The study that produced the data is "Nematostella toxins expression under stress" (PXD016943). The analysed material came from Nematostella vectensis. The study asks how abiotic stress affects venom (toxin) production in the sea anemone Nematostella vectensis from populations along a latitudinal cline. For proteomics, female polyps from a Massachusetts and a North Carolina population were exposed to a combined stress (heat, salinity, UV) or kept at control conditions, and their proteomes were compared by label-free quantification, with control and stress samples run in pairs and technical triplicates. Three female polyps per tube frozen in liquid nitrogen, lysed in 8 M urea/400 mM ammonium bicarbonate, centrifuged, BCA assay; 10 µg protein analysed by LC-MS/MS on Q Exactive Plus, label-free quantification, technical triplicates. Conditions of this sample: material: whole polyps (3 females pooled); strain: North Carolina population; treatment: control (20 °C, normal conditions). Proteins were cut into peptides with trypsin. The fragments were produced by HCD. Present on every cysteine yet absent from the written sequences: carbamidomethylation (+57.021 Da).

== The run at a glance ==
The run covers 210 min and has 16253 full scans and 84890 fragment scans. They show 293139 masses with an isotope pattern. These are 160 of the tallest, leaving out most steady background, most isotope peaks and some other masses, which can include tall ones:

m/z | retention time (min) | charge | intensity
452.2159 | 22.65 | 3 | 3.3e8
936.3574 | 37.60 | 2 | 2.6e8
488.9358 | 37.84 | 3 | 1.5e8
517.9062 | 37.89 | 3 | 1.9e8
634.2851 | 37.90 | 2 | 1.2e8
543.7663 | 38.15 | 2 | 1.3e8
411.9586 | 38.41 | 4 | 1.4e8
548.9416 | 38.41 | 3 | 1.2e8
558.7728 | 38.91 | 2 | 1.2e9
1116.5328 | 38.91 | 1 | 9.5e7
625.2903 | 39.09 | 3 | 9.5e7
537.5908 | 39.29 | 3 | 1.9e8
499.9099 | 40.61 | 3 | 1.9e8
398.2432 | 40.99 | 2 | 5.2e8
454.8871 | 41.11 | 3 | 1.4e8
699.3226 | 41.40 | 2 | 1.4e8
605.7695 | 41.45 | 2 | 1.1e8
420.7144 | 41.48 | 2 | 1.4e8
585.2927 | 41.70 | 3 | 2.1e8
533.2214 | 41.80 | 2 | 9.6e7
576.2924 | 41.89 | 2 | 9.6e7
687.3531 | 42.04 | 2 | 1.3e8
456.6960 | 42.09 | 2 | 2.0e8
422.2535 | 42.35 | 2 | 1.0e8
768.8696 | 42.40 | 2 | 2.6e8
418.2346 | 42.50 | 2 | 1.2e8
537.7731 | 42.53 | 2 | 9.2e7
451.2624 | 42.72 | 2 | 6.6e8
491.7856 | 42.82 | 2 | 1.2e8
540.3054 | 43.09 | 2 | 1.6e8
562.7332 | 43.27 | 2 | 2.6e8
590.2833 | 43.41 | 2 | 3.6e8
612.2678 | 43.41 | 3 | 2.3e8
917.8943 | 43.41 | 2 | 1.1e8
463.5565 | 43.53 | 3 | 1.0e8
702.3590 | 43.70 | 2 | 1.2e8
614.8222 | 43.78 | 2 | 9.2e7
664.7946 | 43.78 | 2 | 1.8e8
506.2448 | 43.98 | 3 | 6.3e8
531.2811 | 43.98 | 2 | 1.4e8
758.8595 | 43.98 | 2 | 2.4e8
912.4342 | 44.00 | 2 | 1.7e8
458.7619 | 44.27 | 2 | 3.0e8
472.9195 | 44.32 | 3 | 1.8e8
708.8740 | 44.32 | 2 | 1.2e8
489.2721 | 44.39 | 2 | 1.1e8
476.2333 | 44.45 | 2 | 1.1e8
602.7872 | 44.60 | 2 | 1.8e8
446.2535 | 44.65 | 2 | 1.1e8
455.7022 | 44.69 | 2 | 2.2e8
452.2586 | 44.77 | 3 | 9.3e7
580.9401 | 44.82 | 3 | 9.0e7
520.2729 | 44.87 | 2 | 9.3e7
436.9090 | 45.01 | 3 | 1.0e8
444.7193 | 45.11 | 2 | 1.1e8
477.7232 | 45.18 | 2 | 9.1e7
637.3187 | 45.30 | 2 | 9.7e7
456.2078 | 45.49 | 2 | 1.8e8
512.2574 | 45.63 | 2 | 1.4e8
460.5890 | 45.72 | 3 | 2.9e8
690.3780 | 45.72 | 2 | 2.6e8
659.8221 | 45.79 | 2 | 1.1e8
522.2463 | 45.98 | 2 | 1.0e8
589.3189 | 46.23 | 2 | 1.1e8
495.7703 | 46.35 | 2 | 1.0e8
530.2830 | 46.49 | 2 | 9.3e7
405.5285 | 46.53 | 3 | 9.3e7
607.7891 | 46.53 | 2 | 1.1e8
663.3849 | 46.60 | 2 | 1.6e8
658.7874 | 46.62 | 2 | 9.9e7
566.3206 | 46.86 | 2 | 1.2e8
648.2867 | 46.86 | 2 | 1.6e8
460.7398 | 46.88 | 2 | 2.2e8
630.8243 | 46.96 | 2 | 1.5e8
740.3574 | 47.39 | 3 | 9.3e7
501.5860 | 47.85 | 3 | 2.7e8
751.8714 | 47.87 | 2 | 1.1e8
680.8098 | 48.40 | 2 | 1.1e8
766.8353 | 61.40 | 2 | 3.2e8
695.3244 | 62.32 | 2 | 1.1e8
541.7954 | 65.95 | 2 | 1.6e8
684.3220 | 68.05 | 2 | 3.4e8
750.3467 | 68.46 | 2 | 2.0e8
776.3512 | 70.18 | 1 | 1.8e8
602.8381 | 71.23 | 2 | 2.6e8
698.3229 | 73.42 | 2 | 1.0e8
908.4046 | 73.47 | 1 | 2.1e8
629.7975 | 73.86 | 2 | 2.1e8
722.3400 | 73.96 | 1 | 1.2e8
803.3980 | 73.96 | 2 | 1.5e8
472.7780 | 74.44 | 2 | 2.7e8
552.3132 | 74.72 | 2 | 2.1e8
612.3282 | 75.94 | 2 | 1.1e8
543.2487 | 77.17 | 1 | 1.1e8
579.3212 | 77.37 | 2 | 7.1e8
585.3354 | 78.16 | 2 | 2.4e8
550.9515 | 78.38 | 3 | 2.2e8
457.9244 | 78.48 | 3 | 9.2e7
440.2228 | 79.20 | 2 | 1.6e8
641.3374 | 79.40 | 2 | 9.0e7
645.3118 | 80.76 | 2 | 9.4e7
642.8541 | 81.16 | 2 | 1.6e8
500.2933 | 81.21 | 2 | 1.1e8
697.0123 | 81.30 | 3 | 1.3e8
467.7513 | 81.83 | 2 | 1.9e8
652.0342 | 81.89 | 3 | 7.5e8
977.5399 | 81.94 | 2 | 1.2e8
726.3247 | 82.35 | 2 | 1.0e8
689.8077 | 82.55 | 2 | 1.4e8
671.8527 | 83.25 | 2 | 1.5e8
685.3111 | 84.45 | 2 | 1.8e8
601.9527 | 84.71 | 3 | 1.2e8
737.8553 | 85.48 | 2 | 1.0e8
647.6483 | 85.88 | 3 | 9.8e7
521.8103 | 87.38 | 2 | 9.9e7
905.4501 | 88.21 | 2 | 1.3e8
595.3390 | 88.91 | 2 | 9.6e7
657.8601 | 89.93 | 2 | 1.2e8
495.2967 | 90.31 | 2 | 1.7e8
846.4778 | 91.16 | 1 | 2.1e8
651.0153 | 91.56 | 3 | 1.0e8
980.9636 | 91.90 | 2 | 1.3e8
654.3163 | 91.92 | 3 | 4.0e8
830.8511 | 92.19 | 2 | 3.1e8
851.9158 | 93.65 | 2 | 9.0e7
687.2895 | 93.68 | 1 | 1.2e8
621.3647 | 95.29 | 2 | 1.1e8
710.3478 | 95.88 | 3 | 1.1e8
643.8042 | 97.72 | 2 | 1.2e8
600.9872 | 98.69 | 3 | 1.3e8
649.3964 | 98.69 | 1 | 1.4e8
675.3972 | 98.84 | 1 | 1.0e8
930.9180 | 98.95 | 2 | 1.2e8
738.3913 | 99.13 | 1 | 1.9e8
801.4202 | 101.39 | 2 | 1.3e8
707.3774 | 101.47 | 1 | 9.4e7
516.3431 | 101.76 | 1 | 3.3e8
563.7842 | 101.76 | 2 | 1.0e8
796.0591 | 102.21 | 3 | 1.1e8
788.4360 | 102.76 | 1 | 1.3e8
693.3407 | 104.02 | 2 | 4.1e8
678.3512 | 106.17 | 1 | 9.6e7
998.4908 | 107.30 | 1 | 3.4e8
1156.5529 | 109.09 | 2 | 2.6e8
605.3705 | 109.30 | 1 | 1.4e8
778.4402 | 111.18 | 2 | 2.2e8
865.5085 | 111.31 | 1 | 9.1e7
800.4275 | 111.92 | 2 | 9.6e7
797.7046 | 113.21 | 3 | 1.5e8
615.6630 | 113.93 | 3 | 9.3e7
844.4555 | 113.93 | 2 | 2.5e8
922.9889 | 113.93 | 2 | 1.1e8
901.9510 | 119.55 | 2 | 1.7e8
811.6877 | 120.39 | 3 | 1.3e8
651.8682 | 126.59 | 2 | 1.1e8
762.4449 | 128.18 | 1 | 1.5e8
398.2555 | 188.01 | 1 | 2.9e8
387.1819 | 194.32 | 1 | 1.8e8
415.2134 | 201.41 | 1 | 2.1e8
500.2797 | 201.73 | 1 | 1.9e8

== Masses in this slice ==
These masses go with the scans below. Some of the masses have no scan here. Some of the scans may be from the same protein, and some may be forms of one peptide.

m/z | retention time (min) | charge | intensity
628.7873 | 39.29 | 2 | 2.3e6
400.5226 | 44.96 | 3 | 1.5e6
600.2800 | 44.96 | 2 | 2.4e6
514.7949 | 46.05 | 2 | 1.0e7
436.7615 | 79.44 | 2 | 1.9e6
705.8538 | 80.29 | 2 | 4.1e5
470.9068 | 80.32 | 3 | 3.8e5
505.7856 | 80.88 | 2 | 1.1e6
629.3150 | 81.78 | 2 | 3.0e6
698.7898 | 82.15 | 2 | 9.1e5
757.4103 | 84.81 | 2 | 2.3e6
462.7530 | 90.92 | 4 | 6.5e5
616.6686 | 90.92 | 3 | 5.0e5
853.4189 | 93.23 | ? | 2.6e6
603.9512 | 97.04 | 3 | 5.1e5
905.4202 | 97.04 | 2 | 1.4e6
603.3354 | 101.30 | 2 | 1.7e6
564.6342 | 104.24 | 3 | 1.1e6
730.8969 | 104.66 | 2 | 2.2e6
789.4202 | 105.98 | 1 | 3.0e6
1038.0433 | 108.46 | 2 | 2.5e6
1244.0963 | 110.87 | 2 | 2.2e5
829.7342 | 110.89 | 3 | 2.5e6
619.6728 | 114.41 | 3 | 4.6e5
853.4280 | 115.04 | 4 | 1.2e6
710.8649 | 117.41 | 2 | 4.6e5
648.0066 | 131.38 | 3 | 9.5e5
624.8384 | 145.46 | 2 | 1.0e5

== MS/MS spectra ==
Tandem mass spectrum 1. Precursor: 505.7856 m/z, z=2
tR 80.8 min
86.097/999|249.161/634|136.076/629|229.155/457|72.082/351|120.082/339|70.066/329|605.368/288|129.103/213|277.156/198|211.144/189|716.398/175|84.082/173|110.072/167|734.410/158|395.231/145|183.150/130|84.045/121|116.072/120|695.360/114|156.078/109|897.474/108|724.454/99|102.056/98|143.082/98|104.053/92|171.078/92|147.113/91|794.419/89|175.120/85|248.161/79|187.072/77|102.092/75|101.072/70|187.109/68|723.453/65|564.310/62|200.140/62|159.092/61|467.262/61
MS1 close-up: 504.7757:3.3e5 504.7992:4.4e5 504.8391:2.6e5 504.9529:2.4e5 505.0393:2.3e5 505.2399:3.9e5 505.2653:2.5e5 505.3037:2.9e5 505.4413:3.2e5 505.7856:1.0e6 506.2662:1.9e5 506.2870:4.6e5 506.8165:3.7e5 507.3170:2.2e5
Peak labels:
y1 147.113
y2 248.161
y3 395.231
y5 605.368
y6 734.410
y7 897.474
b2 277.156
y1-H2O 129.103
y6-H2O 716.398
a2 249.161
int(PI-CO) 183.150
int(PI) 211.144
imm P 70.066
imm E-H2O 84.045
imm K-NH3 84.082
imm L/I 86.097
imm E 102.056
imm F 120.082
imm Y 136.076
Suggested sequence: LYEPIFTK
Match confidence: almost certain
Protein: Aminopeptidase (NEMVEDRAFT_v1g240852, A7RUV9)

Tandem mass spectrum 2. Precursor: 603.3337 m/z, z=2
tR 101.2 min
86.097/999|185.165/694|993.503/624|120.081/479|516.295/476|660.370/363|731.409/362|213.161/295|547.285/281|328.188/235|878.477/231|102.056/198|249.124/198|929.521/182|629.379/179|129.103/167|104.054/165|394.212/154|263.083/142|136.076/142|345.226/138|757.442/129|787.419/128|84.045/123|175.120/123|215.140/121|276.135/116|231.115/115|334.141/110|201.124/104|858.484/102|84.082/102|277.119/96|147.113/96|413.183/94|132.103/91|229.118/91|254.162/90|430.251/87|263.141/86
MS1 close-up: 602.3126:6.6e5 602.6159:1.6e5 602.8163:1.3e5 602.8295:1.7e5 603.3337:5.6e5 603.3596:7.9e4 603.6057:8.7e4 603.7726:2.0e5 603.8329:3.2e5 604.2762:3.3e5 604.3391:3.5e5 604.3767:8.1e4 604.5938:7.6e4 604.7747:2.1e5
Peak labels:
y1 175.120
y3 345.226
y5 547.285
y6 660.370
y7 731.409
y8 878.477
y9 993.503
b2 213.161
b3 328.188
a2 185.165
int(IS) 201.124
int(LD) 229.118
int(DFA) 334.141
imm L/I 86.097
imm F 120.081
Suggested sequence: VLDFAISDAVR
Match confidence: almost certain
Protein: Aminopeptidase (NEMVEDRAFT_v1g240852, A7RUV9)

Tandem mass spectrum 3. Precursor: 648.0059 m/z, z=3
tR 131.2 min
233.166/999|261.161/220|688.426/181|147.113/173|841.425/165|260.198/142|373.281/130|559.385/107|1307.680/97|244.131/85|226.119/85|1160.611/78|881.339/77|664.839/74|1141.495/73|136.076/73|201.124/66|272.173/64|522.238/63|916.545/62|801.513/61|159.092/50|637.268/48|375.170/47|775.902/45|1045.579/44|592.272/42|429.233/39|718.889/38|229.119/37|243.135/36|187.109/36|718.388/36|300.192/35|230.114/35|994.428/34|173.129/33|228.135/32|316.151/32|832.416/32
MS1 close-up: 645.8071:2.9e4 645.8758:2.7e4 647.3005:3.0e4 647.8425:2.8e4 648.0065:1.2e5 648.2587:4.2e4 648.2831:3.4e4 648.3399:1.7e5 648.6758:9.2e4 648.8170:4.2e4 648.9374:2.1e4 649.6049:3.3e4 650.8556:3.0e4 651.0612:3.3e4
Peak labels:
y1 147.113
y2 260.198
y3 373.281
y5 559.385
y6 688.426
y7 801.513
y8 916.545
y9 1045.579
y10 1160.611
y11 1307.680
y12 2+ 718.388
y13 2+ 775.902
y14 2+ 841.425
b2 261.161
b9 1141.495
y14-H2O 2+ 832.416
a2 233.166
int(SV) 187.109
int(DI-CO) 201.124
int(DI) 229.119
int(IE) 243.135
int(DK) 244.131
int(SVL) 300.192
int(ESV) 316.151
int(MDK) 375.170
int(IESV) 429.233
int(MDKF) 522.238
y12 2+ isotope 718.889
Suggested sequence: FIMDKFDEDIESVLIK
Match confidence: almost certain
Protein: Saposin B-type domain-containing protein (NEMVEDRAFT_v1g238751, A7RJI4)

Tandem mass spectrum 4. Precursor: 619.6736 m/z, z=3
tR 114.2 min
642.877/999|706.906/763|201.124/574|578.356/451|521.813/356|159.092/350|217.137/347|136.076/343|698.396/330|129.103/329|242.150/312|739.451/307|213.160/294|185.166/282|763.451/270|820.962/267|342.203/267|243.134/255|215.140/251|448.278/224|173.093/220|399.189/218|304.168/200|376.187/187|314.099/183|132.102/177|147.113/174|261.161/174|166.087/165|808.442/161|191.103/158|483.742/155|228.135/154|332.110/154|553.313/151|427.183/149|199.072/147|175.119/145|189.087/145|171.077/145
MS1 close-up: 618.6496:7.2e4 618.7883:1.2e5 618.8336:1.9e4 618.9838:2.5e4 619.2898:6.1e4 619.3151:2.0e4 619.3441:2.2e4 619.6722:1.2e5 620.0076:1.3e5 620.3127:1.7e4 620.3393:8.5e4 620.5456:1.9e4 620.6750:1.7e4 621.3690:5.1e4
Peak labels:
y1 175.119
y7 739.451
y8 2+ 448.278
y9 2+ 521.813
y10 2+ 578.356
y11 2+ 642.877
y12 2+ 706.906
y13 2+ 763.451
y14 2+ 820.962
b3 332.110
y4-NH3 2+ 228.135
y12-NH3 2+ 698.396
b2-H2O 199.072
b3-H2O 314.099
b4-H2O 427.183
a2 189.087
int(IS) 201.124
int(EL-CO) 215.140
int(LQ) 242.150
int(EL) 243.134
int(LF) 261.161
Suggested sequence: ESDLQELFRPLGPISR
Match confidence: almost certain
Protein: Eukaryotic translation initiation factor 3 subunit G (v1g171563, A7SKE9)

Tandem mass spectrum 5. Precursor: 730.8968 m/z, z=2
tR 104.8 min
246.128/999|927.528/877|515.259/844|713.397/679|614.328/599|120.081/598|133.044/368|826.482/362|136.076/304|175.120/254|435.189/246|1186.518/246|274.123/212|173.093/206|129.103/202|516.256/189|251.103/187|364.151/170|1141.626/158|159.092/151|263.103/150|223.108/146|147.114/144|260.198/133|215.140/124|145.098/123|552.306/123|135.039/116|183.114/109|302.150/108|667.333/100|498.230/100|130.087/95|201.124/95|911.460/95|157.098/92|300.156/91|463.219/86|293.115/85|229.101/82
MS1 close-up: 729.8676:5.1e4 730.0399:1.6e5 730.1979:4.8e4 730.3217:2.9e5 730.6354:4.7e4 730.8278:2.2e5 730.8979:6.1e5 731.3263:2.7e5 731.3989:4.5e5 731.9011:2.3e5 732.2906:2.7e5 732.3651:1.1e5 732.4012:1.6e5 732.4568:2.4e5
Peak labels:
y1 175.120
y4 515.259
y5 614.328
y6 713.397
y7 826.482
y8 927.528
y10 1141.626
b2 173.093
b4 435.189
y4-NH3 498.230
b3-H2O 302.150
a2 145.098
int(VT-H2O) 183.114
int(VT) 201.124
int(TL) 215.140
int(FD) 263.103
int(TFD) 364.151
int(TFDV) 463.219
imm F 120.081
Suggested sequence: ATFDVTLVVPQDR
Match confidence: almost certain
Protein: Aminopeptidase (NEMVEDRAFT_v1g240852, A7RUV9)

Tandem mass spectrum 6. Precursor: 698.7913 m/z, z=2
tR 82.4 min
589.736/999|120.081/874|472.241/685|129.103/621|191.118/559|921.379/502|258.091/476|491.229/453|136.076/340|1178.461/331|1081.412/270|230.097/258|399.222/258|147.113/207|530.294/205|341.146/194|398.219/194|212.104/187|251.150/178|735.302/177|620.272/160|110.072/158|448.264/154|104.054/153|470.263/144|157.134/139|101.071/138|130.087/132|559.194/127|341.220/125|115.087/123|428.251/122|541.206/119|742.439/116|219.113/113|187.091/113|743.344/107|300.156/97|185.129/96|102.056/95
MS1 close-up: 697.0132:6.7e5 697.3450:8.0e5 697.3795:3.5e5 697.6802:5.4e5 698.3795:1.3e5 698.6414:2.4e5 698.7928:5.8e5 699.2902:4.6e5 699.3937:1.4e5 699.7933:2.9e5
Peak labels:
y1 147.113
y4 491.229
y5 620.272
y6 735.302
y7 921.379
y8 1081.412
y8 2+ 541.206
y9 1178.461
y9 2+ 589.736
b2 219.113
y1-H2O 129.103
y1-NH3 130.087
a2 191.118
int(PC-CO) 230.097
int(PC) 258.091
int(PCWD) 559.194
imm E 102.056
imm F 120.081
Suggested sequence: AFPCWDEPSCK
Match confidence: almost certain
Protein: Aminopeptidase (NEMVEDRAFT_v1g240852, A7RUV9)

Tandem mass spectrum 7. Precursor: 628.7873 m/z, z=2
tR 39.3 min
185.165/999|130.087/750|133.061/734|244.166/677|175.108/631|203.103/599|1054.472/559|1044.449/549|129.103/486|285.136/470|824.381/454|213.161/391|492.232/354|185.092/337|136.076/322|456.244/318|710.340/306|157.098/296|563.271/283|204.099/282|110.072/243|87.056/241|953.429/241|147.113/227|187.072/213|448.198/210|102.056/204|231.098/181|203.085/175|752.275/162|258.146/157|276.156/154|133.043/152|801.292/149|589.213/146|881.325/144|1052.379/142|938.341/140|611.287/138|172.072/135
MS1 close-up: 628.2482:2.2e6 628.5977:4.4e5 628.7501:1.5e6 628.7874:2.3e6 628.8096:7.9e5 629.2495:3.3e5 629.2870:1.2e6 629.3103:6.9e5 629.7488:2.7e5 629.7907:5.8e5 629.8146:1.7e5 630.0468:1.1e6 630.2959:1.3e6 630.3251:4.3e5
Peak labels:
y1 147.113
y2 276.156
y4 492.232
y5 563.271
y6 710.340
y7 824.381
y8 953.429
y9 1054.472
b2 203.103
y1-H2O 129.103
y1-NH3 130.087
y2-H2O 258.146
b2-H2O 185.092
a2 175.108
imm N 87.056
imm E 102.056
Suggested sequence: TTTENFASEEK
Match confidence: almost certain
Protein: Aminopeptidase (NEMVEDRAFT_v1g240852, A7RUV9)

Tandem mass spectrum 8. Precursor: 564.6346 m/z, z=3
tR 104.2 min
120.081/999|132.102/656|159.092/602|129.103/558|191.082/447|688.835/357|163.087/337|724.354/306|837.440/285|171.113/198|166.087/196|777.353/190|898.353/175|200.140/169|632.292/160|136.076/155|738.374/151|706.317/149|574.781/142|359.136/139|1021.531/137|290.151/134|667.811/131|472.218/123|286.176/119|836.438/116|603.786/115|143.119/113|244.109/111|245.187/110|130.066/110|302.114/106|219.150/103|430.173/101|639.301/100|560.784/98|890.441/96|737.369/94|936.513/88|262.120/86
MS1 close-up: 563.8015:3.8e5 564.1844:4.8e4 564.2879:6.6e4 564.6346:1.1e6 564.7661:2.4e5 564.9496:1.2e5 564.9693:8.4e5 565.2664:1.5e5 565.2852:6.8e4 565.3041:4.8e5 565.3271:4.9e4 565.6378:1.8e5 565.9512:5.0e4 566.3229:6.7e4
Peak labels:
y1 132.102
y2 245.187
y10 1021.531
b2 171.113
b4 472.218
b11 2+ 574.781
b13 2+ 688.835
b14 2+ 724.354
a2 143.119
int(GWD) 359.136
int(GWDA) 430.173
imm W 159.092
Suggested sequence: LGWDAKPGEGHLDALL
Match confidence: highly likely
Protein: Aminopeptidase (NEMVEDRAFT_v1g240852, A7RUV9)

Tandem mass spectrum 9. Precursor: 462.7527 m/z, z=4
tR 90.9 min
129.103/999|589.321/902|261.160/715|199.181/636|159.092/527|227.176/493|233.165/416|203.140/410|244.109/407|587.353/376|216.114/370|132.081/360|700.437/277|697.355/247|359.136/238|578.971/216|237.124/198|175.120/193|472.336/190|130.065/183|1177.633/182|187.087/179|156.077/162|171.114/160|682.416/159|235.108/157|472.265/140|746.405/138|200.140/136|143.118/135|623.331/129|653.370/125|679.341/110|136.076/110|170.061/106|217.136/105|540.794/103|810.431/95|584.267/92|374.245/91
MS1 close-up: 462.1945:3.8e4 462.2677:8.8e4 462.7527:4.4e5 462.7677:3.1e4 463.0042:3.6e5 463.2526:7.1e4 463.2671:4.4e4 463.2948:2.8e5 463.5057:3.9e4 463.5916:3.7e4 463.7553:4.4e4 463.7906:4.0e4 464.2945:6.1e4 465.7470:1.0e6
Peak labels:
y1 175.120
y5 587.353
y6 700.437
y10 2+ 540.794
y11 1177.633
y11 2+ 589.321
y12 2+ 653.370
y14 2+ 746.405
y16 3+ 578.971
b2 171.114
a2 143.118
int(GWD) 359.136
imm W 159.092
Suggested sequence: LGWDAKPGEGHLDALLR
Match confidence: almost certain
Protein: Aminopeptidase (NEMVEDRAFT_v1g240852, A7RUV9)

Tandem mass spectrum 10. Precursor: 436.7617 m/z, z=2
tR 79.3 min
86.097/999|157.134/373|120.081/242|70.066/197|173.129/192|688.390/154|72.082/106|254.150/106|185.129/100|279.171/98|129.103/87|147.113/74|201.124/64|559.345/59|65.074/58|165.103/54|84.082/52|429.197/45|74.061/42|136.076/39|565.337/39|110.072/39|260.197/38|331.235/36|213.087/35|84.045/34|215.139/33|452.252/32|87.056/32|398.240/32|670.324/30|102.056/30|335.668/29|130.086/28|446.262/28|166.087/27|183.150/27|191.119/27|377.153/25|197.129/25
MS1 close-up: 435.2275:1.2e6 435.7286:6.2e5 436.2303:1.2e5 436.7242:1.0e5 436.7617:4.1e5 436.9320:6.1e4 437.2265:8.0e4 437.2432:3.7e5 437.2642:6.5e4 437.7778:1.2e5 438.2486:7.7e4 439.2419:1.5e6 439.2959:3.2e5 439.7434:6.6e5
Peak labels:
y1 147.113
y2 260.197
y3 331.235
y4 446.262
y5 559.345
y6 688.390
b2 185.129
y1-H2O 129.103
y1-NH3 130.086
a2 157.134
int(ELDA) 429.197
imm E-H2O 84.045
imm K-NH3 84.082
imm L/I 86.097
imm E 102.056
Suggested sequence: ALELDALK
Match confidence: almost certain
Protein: Aminopeptidase (NEMVEDRAFT_v1g240852, A7RUV9)

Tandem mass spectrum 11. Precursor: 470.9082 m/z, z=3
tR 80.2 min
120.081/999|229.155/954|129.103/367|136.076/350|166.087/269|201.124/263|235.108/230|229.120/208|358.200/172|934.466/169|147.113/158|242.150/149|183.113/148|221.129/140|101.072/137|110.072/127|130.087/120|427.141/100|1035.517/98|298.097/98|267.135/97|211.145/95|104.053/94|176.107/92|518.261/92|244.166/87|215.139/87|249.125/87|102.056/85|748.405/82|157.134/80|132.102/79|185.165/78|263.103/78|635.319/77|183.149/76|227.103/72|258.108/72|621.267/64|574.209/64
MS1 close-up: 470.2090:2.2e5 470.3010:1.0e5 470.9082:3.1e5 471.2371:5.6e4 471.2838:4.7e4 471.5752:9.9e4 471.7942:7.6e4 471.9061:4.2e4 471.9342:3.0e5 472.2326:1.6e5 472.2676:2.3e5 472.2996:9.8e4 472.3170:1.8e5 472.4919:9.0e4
Peak labels:
y1 147.113
y5 635.319
y6 748.405
y8 934.466
y9 1035.517
y9 2+ 518.261
b2 229.120
y1-H2O 129.103
y1-NH3 130.087
a2 201.124
imm E 102.056
imm M 104.053
imm F 120.081
Suggested sequence: LDFTGELNDKMK
Match confidence: almost certain
Protein: Aminopeptidase (NEMVEDRAFT_v1g240852, A7RUV9)

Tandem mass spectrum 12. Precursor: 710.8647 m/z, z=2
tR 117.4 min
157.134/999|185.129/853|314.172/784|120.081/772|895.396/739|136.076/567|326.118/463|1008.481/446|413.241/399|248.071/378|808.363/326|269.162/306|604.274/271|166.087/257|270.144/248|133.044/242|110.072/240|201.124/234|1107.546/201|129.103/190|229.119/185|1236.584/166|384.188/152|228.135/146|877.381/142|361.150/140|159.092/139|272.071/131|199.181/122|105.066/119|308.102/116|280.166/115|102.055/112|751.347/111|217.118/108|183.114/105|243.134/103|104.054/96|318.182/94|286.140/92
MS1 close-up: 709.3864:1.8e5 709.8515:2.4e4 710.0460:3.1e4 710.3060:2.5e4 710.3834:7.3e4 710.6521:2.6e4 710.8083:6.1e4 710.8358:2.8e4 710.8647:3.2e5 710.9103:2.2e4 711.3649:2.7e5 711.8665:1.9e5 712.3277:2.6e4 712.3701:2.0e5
Peak labels:
y2 269.162
y3 384.188
y5 604.274
y6 751.347
y7 808.363
y8 895.396
y9 1008.481
y10 1107.546
y11 1236.584
b2 185.129
b3 314.172
b4 413.241
y8-H2O 877.381
a2 157.134
int(LS-H2O) 183.114
int(LS) 201.124
int(EV) 229.119
int(IE) 243.134
imm E 102.055
imm H 110.072
imm F 120.081
imm Y 136.076
Suggested sequence: AIEVLSGFGYDHL
Match confidence: almost certain
Protein: Eukaryotic translation initiation factor 3 subunit G (v1g171563, A7SKE9)

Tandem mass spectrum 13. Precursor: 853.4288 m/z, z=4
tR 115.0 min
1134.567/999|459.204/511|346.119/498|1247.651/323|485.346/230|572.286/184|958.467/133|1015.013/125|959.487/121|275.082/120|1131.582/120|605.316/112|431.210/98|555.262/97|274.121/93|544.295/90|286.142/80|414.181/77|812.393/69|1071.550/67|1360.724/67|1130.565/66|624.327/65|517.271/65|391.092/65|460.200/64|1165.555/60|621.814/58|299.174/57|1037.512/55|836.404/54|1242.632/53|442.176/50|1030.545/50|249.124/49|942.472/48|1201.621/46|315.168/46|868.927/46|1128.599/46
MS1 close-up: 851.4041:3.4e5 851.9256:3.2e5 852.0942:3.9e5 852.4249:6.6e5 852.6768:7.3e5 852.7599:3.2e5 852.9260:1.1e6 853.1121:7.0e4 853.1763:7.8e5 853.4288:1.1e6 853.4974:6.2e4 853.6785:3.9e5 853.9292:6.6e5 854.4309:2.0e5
Peak labels:
y4 485.346
y9 1030.545
y11 1242.632
y11 2+ 621.814
y17 2+ 958.467
y18 2+ 1015.013
y19 2+ 1071.550
y21 2+ 1201.621
b5 517.271
y8-NH3 942.472
b3-H2O 286.142
int(TNV) 315.168
int(CDD) 391.092
Suggested sequence: TTTNVCDDVFLILTSNKENPDATEEDPLKK as its M+3 isotope
Match confidence: highly likely
Protein: Eukaryotic translation initiation factor 3 subunit G (v1g171563, A7SKE9)

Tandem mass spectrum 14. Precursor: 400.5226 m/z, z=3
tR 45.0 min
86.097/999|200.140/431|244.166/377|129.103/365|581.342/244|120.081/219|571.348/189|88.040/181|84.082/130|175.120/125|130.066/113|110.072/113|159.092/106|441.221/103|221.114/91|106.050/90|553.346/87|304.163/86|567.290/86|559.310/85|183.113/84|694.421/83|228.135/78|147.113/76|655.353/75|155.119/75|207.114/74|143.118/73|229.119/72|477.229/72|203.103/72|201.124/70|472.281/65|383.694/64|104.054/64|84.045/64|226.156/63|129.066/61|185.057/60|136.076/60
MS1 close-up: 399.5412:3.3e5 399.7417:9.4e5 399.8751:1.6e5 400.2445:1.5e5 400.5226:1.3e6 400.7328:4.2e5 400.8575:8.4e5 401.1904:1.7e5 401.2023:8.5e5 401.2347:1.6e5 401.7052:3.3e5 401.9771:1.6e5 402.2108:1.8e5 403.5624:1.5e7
Peak labels:
y1 175.120
y2 304.163
y3 441.221
y3 2+ 221.114
y5 655.353
y6-H2O 2+ 383.694
y7-NH3 2+ 477.229
a1 88.040
imm E-H2O 84.045
imm L/I 86.097
imm H 110.072
imm W 159.092
Suggested sequence: DNWETLHER
Match confidence: almost certain
Protein: Aminopeptidase (NEMVEDRAFT_v1g240852, A7RUV9)

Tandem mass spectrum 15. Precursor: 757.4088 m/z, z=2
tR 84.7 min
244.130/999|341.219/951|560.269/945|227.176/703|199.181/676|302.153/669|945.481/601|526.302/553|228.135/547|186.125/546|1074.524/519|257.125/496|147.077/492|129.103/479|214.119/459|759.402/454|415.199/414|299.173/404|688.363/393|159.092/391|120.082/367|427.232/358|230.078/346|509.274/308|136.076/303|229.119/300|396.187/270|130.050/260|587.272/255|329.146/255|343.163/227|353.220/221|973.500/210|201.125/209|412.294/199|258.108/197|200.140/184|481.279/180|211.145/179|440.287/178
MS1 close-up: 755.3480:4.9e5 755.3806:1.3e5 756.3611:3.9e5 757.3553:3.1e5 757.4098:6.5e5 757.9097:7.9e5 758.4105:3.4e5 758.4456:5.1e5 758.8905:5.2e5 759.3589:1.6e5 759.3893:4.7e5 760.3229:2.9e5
Peak labels:
y1 147.077
y5 560.269
y6 688.363
y7 759.402
y8 945.481
y9 1074.524
b2 227.176
b3 341.219
b4 440.287
b9 2+ 526.302
y1-NH3 130.050
y2-H2O 257.125
y2-NH3 258.108
a2 199.181
a4 412.294
int(NV-CO) 186.125
int(AK) 200.140
int(VE-CO) 201.125
int(NV) 214.119
int(LN) 228.135
int(VE) 229.119
int(NVE) 343.163
int(VEW) 415.199
imm W 159.092
Suggested sequence: ILNVEWAKPSTQQ
Match confidence: almost certain
Protein: Eukaryotic translation initiation factor 3 subunit G (v1g171563, A7SKE9)

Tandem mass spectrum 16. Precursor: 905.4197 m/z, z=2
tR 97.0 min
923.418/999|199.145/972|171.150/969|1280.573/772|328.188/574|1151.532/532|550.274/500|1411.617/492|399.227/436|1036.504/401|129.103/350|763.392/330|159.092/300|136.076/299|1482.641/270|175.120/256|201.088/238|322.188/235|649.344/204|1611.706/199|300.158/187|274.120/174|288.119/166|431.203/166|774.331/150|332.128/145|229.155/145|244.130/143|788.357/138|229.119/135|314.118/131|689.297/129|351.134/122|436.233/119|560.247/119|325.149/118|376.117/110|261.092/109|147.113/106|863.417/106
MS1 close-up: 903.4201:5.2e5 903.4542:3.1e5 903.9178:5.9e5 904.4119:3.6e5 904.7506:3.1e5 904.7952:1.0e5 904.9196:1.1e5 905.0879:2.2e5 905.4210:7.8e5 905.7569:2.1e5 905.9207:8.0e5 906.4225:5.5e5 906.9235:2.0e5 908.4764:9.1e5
Peak labels:
y1 175.120
y2 322.188
y3 436.233
y4 550.274
y5 649.344
y6 763.392
y7 923.418
y8 1036.504
y9 1151.532
y10 1280.573
y11 1411.617
y12 1482.641
y13 1611.706
b2 199.145
b3 328.188
b4 399.227
b7 774.331
a2 171.150
int(EA) 201.088
int(VE) 229.119
int(ME) 261.092
int(IC) 274.120
int(VEA) 300.158
int(EAM-H2O) 314.118
int(EAM) 332.128
int(MED) 376.117
Suggested sequence: VVEAMEDICNVNNFR
Match confidence: almost certain
Protein: Saposin B-type domain-containing protein (NEMVEDRAFT_v1g238751, A7RJI4)

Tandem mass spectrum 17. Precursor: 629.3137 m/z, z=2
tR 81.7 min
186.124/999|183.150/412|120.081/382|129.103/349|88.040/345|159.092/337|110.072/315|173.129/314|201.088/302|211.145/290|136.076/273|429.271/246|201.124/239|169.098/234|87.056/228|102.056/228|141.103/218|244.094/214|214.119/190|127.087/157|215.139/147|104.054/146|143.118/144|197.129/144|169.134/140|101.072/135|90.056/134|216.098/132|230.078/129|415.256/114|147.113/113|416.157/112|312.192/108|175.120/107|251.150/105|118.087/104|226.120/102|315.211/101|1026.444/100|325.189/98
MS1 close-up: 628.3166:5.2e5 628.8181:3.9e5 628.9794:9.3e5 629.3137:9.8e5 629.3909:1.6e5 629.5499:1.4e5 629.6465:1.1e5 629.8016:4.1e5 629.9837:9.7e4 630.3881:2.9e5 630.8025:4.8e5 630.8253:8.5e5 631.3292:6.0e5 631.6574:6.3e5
Peak labels: no assignments
Suggested sequence: none found

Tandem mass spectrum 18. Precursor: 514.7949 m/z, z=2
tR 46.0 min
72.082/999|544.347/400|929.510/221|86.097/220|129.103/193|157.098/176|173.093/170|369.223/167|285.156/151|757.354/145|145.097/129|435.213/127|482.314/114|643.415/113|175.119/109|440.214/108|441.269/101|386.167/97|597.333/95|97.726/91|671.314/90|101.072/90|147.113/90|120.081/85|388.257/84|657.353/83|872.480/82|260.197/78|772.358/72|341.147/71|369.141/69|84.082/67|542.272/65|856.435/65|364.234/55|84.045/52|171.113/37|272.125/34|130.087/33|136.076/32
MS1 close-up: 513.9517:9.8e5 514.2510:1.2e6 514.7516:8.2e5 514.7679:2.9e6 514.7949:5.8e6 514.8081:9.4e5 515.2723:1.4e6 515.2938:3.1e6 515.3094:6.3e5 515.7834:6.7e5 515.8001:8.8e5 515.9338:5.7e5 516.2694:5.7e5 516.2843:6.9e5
Peak labels:
y1 147.113
y2 260.197
y3 388.257
y5 544.347
y6 643.415
y8 872.480
y9 929.510
b2 157.098
b3 272.125
b4 386.167
y1-NH3 130.087
b4-NH3 369.141
a2 129.103
int(GVQ) 285.156
imm V 72.082
imm Q-NH3 84.045
imm K-NH3 84.082
imm L/I 86.097
imm Q 101.072
Suggested sequence: VGDNVGVQLK
Match confidence: almost certain
Protein: H15 domain-containing protein (NEMVEDRAFT_v1g8260, A7T1K9)
Apparently also in the isolation window: TAVCDIPPR [z=2] - b2 173.093, y1 175.119, y3 369.223, y5 597.333, b7 757.354, y7 856.435

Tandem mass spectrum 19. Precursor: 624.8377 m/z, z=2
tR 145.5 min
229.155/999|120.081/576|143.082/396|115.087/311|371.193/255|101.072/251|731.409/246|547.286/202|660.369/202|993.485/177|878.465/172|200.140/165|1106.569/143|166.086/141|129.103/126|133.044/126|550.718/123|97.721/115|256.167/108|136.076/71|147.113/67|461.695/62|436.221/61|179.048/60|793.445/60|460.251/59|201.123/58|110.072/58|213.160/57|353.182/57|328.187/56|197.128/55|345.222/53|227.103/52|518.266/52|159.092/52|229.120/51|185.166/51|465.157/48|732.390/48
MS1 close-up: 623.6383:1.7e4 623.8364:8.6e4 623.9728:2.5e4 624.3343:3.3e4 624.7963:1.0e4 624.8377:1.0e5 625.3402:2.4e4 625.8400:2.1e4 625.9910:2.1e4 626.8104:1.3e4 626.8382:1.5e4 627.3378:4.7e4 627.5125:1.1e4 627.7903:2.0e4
Against scan 2, the neutral mass is about 43.01 Da heavier. Recurring here: scan 2's y3, y5, y6, y7, y8 and y9. Shifted by that mass: that scan's b2 to 256.167, b3 to 371.193.
Peak labels:
y3 345.222
y4 460.251
y5 547.286
y6 660.369
y7 731.409
y8 878.465
y9 993.485
y10 1106.569
b1 143.082
b2 256.167
b3 371.193
b4 518.266
b3-H2O 353.182
a1 115.087
int(IS) 201.123
int(LD) 229.120
imm F 120.081
Suggested sequence: (+43.01)-VLDFAISDAVR
Match confidence: highly likely
Protein: Aminopeptidase (NEMVEDRAFT_v1g240852, A7RUV9)

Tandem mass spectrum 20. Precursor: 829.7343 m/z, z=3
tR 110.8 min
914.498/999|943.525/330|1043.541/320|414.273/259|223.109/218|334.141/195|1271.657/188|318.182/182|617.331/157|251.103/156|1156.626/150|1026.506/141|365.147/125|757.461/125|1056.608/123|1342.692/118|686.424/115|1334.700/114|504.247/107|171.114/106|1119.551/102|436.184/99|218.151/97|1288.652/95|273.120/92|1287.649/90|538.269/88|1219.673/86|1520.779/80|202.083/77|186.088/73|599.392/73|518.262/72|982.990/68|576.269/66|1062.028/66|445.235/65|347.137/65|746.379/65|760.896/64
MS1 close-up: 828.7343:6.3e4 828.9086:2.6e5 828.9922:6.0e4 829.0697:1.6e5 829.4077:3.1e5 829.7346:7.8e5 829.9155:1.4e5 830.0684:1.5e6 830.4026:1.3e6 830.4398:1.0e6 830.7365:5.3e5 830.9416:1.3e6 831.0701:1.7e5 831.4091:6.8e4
Peak labels:
y2 218.151
y4 414.273
y6 599.392
y7 686.424
y8 757.461
y10 943.525
y11 1056.608
y12 1219.673
y13 1334.700
y14 1520.779
y14 2+ 760.896
y18 2+ 982.990
y19 2+ 1026.506
y20 2+ 1062.028
b2 251.103
b3 365.147
b4 436.184
b3-H2O 347.137
a2 223.109
int(NA) 186.088
int(SN) 202.083
int(SNA) 273.120
Suggested sequence: YSNASTDDLWDYLGEASGKPVAK
Match confidence: almost certain
Protein: Aminopeptidase (NEMVEDRAFT_v1g240852, A7RUV9)
Apparently also in the isolation window: AVFADLEPTVVDEVR [z=2] - b2 171.114, b3 318.182, b5 504.247, y4 518.262, b6 617.331, b7 746.379, y8 914.498, b10 1043.541, y10 1156.626, y11 1271.657, y12 1342.692

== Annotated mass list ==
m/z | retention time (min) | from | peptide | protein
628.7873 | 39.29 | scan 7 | TTTENFASEEK | Aminopeptidase (A7RUV9)
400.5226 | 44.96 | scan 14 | DNWETLHER | Aminopeptidase (A7RUV9)
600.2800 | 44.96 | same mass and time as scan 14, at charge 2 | DNWETLHER | Aminopeptidase (A7RUV9)
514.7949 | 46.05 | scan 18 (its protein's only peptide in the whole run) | VGDNVGVQLK | H15 domain-containing protein (A7T1K9) (rests on one peptide)
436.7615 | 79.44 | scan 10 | ALELDALK | Aminopeptidase (A7RUV9)
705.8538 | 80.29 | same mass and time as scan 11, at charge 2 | LDFTGELNDKMK | Aminopeptidase (A7RUV9)
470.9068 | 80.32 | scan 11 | LDFTGELNDKMK | Aminopeptidase (A7RUV9)
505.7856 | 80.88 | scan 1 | LYEPIFTK | Aminopeptidase (A7RUV9)
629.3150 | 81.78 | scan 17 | unknown | -
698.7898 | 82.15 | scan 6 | AFPCWDEPSCK | Aminopeptidase (A7RUV9)
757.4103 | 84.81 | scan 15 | ILNVEWAKPSTQQ | v1g171563
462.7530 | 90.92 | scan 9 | LGWDAKPGEGHLDALLR | Aminopeptidase (A7RUV9)
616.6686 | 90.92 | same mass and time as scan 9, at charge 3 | LGWDAKPGEGHLDALLR | Aminopeptidase (A7RUV9)
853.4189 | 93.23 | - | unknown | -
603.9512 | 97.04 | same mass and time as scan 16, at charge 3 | VVEAMEDICNVNNFR | Saposin B-type domain-containing protein (A7RJI4)
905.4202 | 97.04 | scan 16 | VVEAMEDICNVNNFR | Saposin B-type domain-containing protein (A7RJI4)
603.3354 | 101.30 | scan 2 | VLDFAISDAVR | Aminopeptidase (A7RUV9)
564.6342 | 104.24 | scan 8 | LGWDAKPGEGHLDALL | Aminopeptidase (A7RUV9)
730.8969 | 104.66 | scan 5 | ATFDVTLVVPQDR | Aminopeptidase (A7RUV9)
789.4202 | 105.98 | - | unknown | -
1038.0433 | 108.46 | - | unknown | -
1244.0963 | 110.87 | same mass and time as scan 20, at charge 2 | YSNASTDDLWDYLGEASGKPVAK | Aminopeptidase (A7RUV9)
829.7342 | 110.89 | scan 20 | YSNASTDDLWDYLGEASGKPVAK | Aminopeptidase (A7RUV9)
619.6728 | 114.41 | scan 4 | ESDLQELFRPLGPISR | v1g171563
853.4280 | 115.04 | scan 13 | TTTNVCDDVFLILTSNKENPDATEEDPLKK as its M+3 isotope | v1g171563
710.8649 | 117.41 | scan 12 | AIEVLSGFGYDHL | v1g171563
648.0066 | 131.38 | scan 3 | FIMDKFDEDIESVLIK | Saposin B-type domain-containing protein (A7RJI4)
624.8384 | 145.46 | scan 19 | (+43.01)-VLDFAISDAVR | Aminopeptidase (A7RUV9)

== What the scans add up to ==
- Scans 1, 2, 5, 6, 7, 8, 9, 10, 11, 14, 19 and 20: 11 peptides of Aminopeptidase (NEMVEDRAFT_v1g240852, A7RUV9). These scans cover residues 102-113, 142-165, 359-366, 422-444, 633-657, 746-756, 783-791 and 804-814 of its 864 residues.
- Scans 3 and 16: 2 peptides of Saposin B-type domain-containing protein (NEMVEDRAFT_v1g238751, A7RJI4). These scans cover residues 62-76 and 91-106 of its 233 residues.
- Scans 4, 12, 13 and 15: 4 peptides of Eukaryotic translation initiation factor 3 subunit G (v1g171563, A7SKE9). These scans cover residues 95-124, 225-240 and 269-294 of its 294 residues.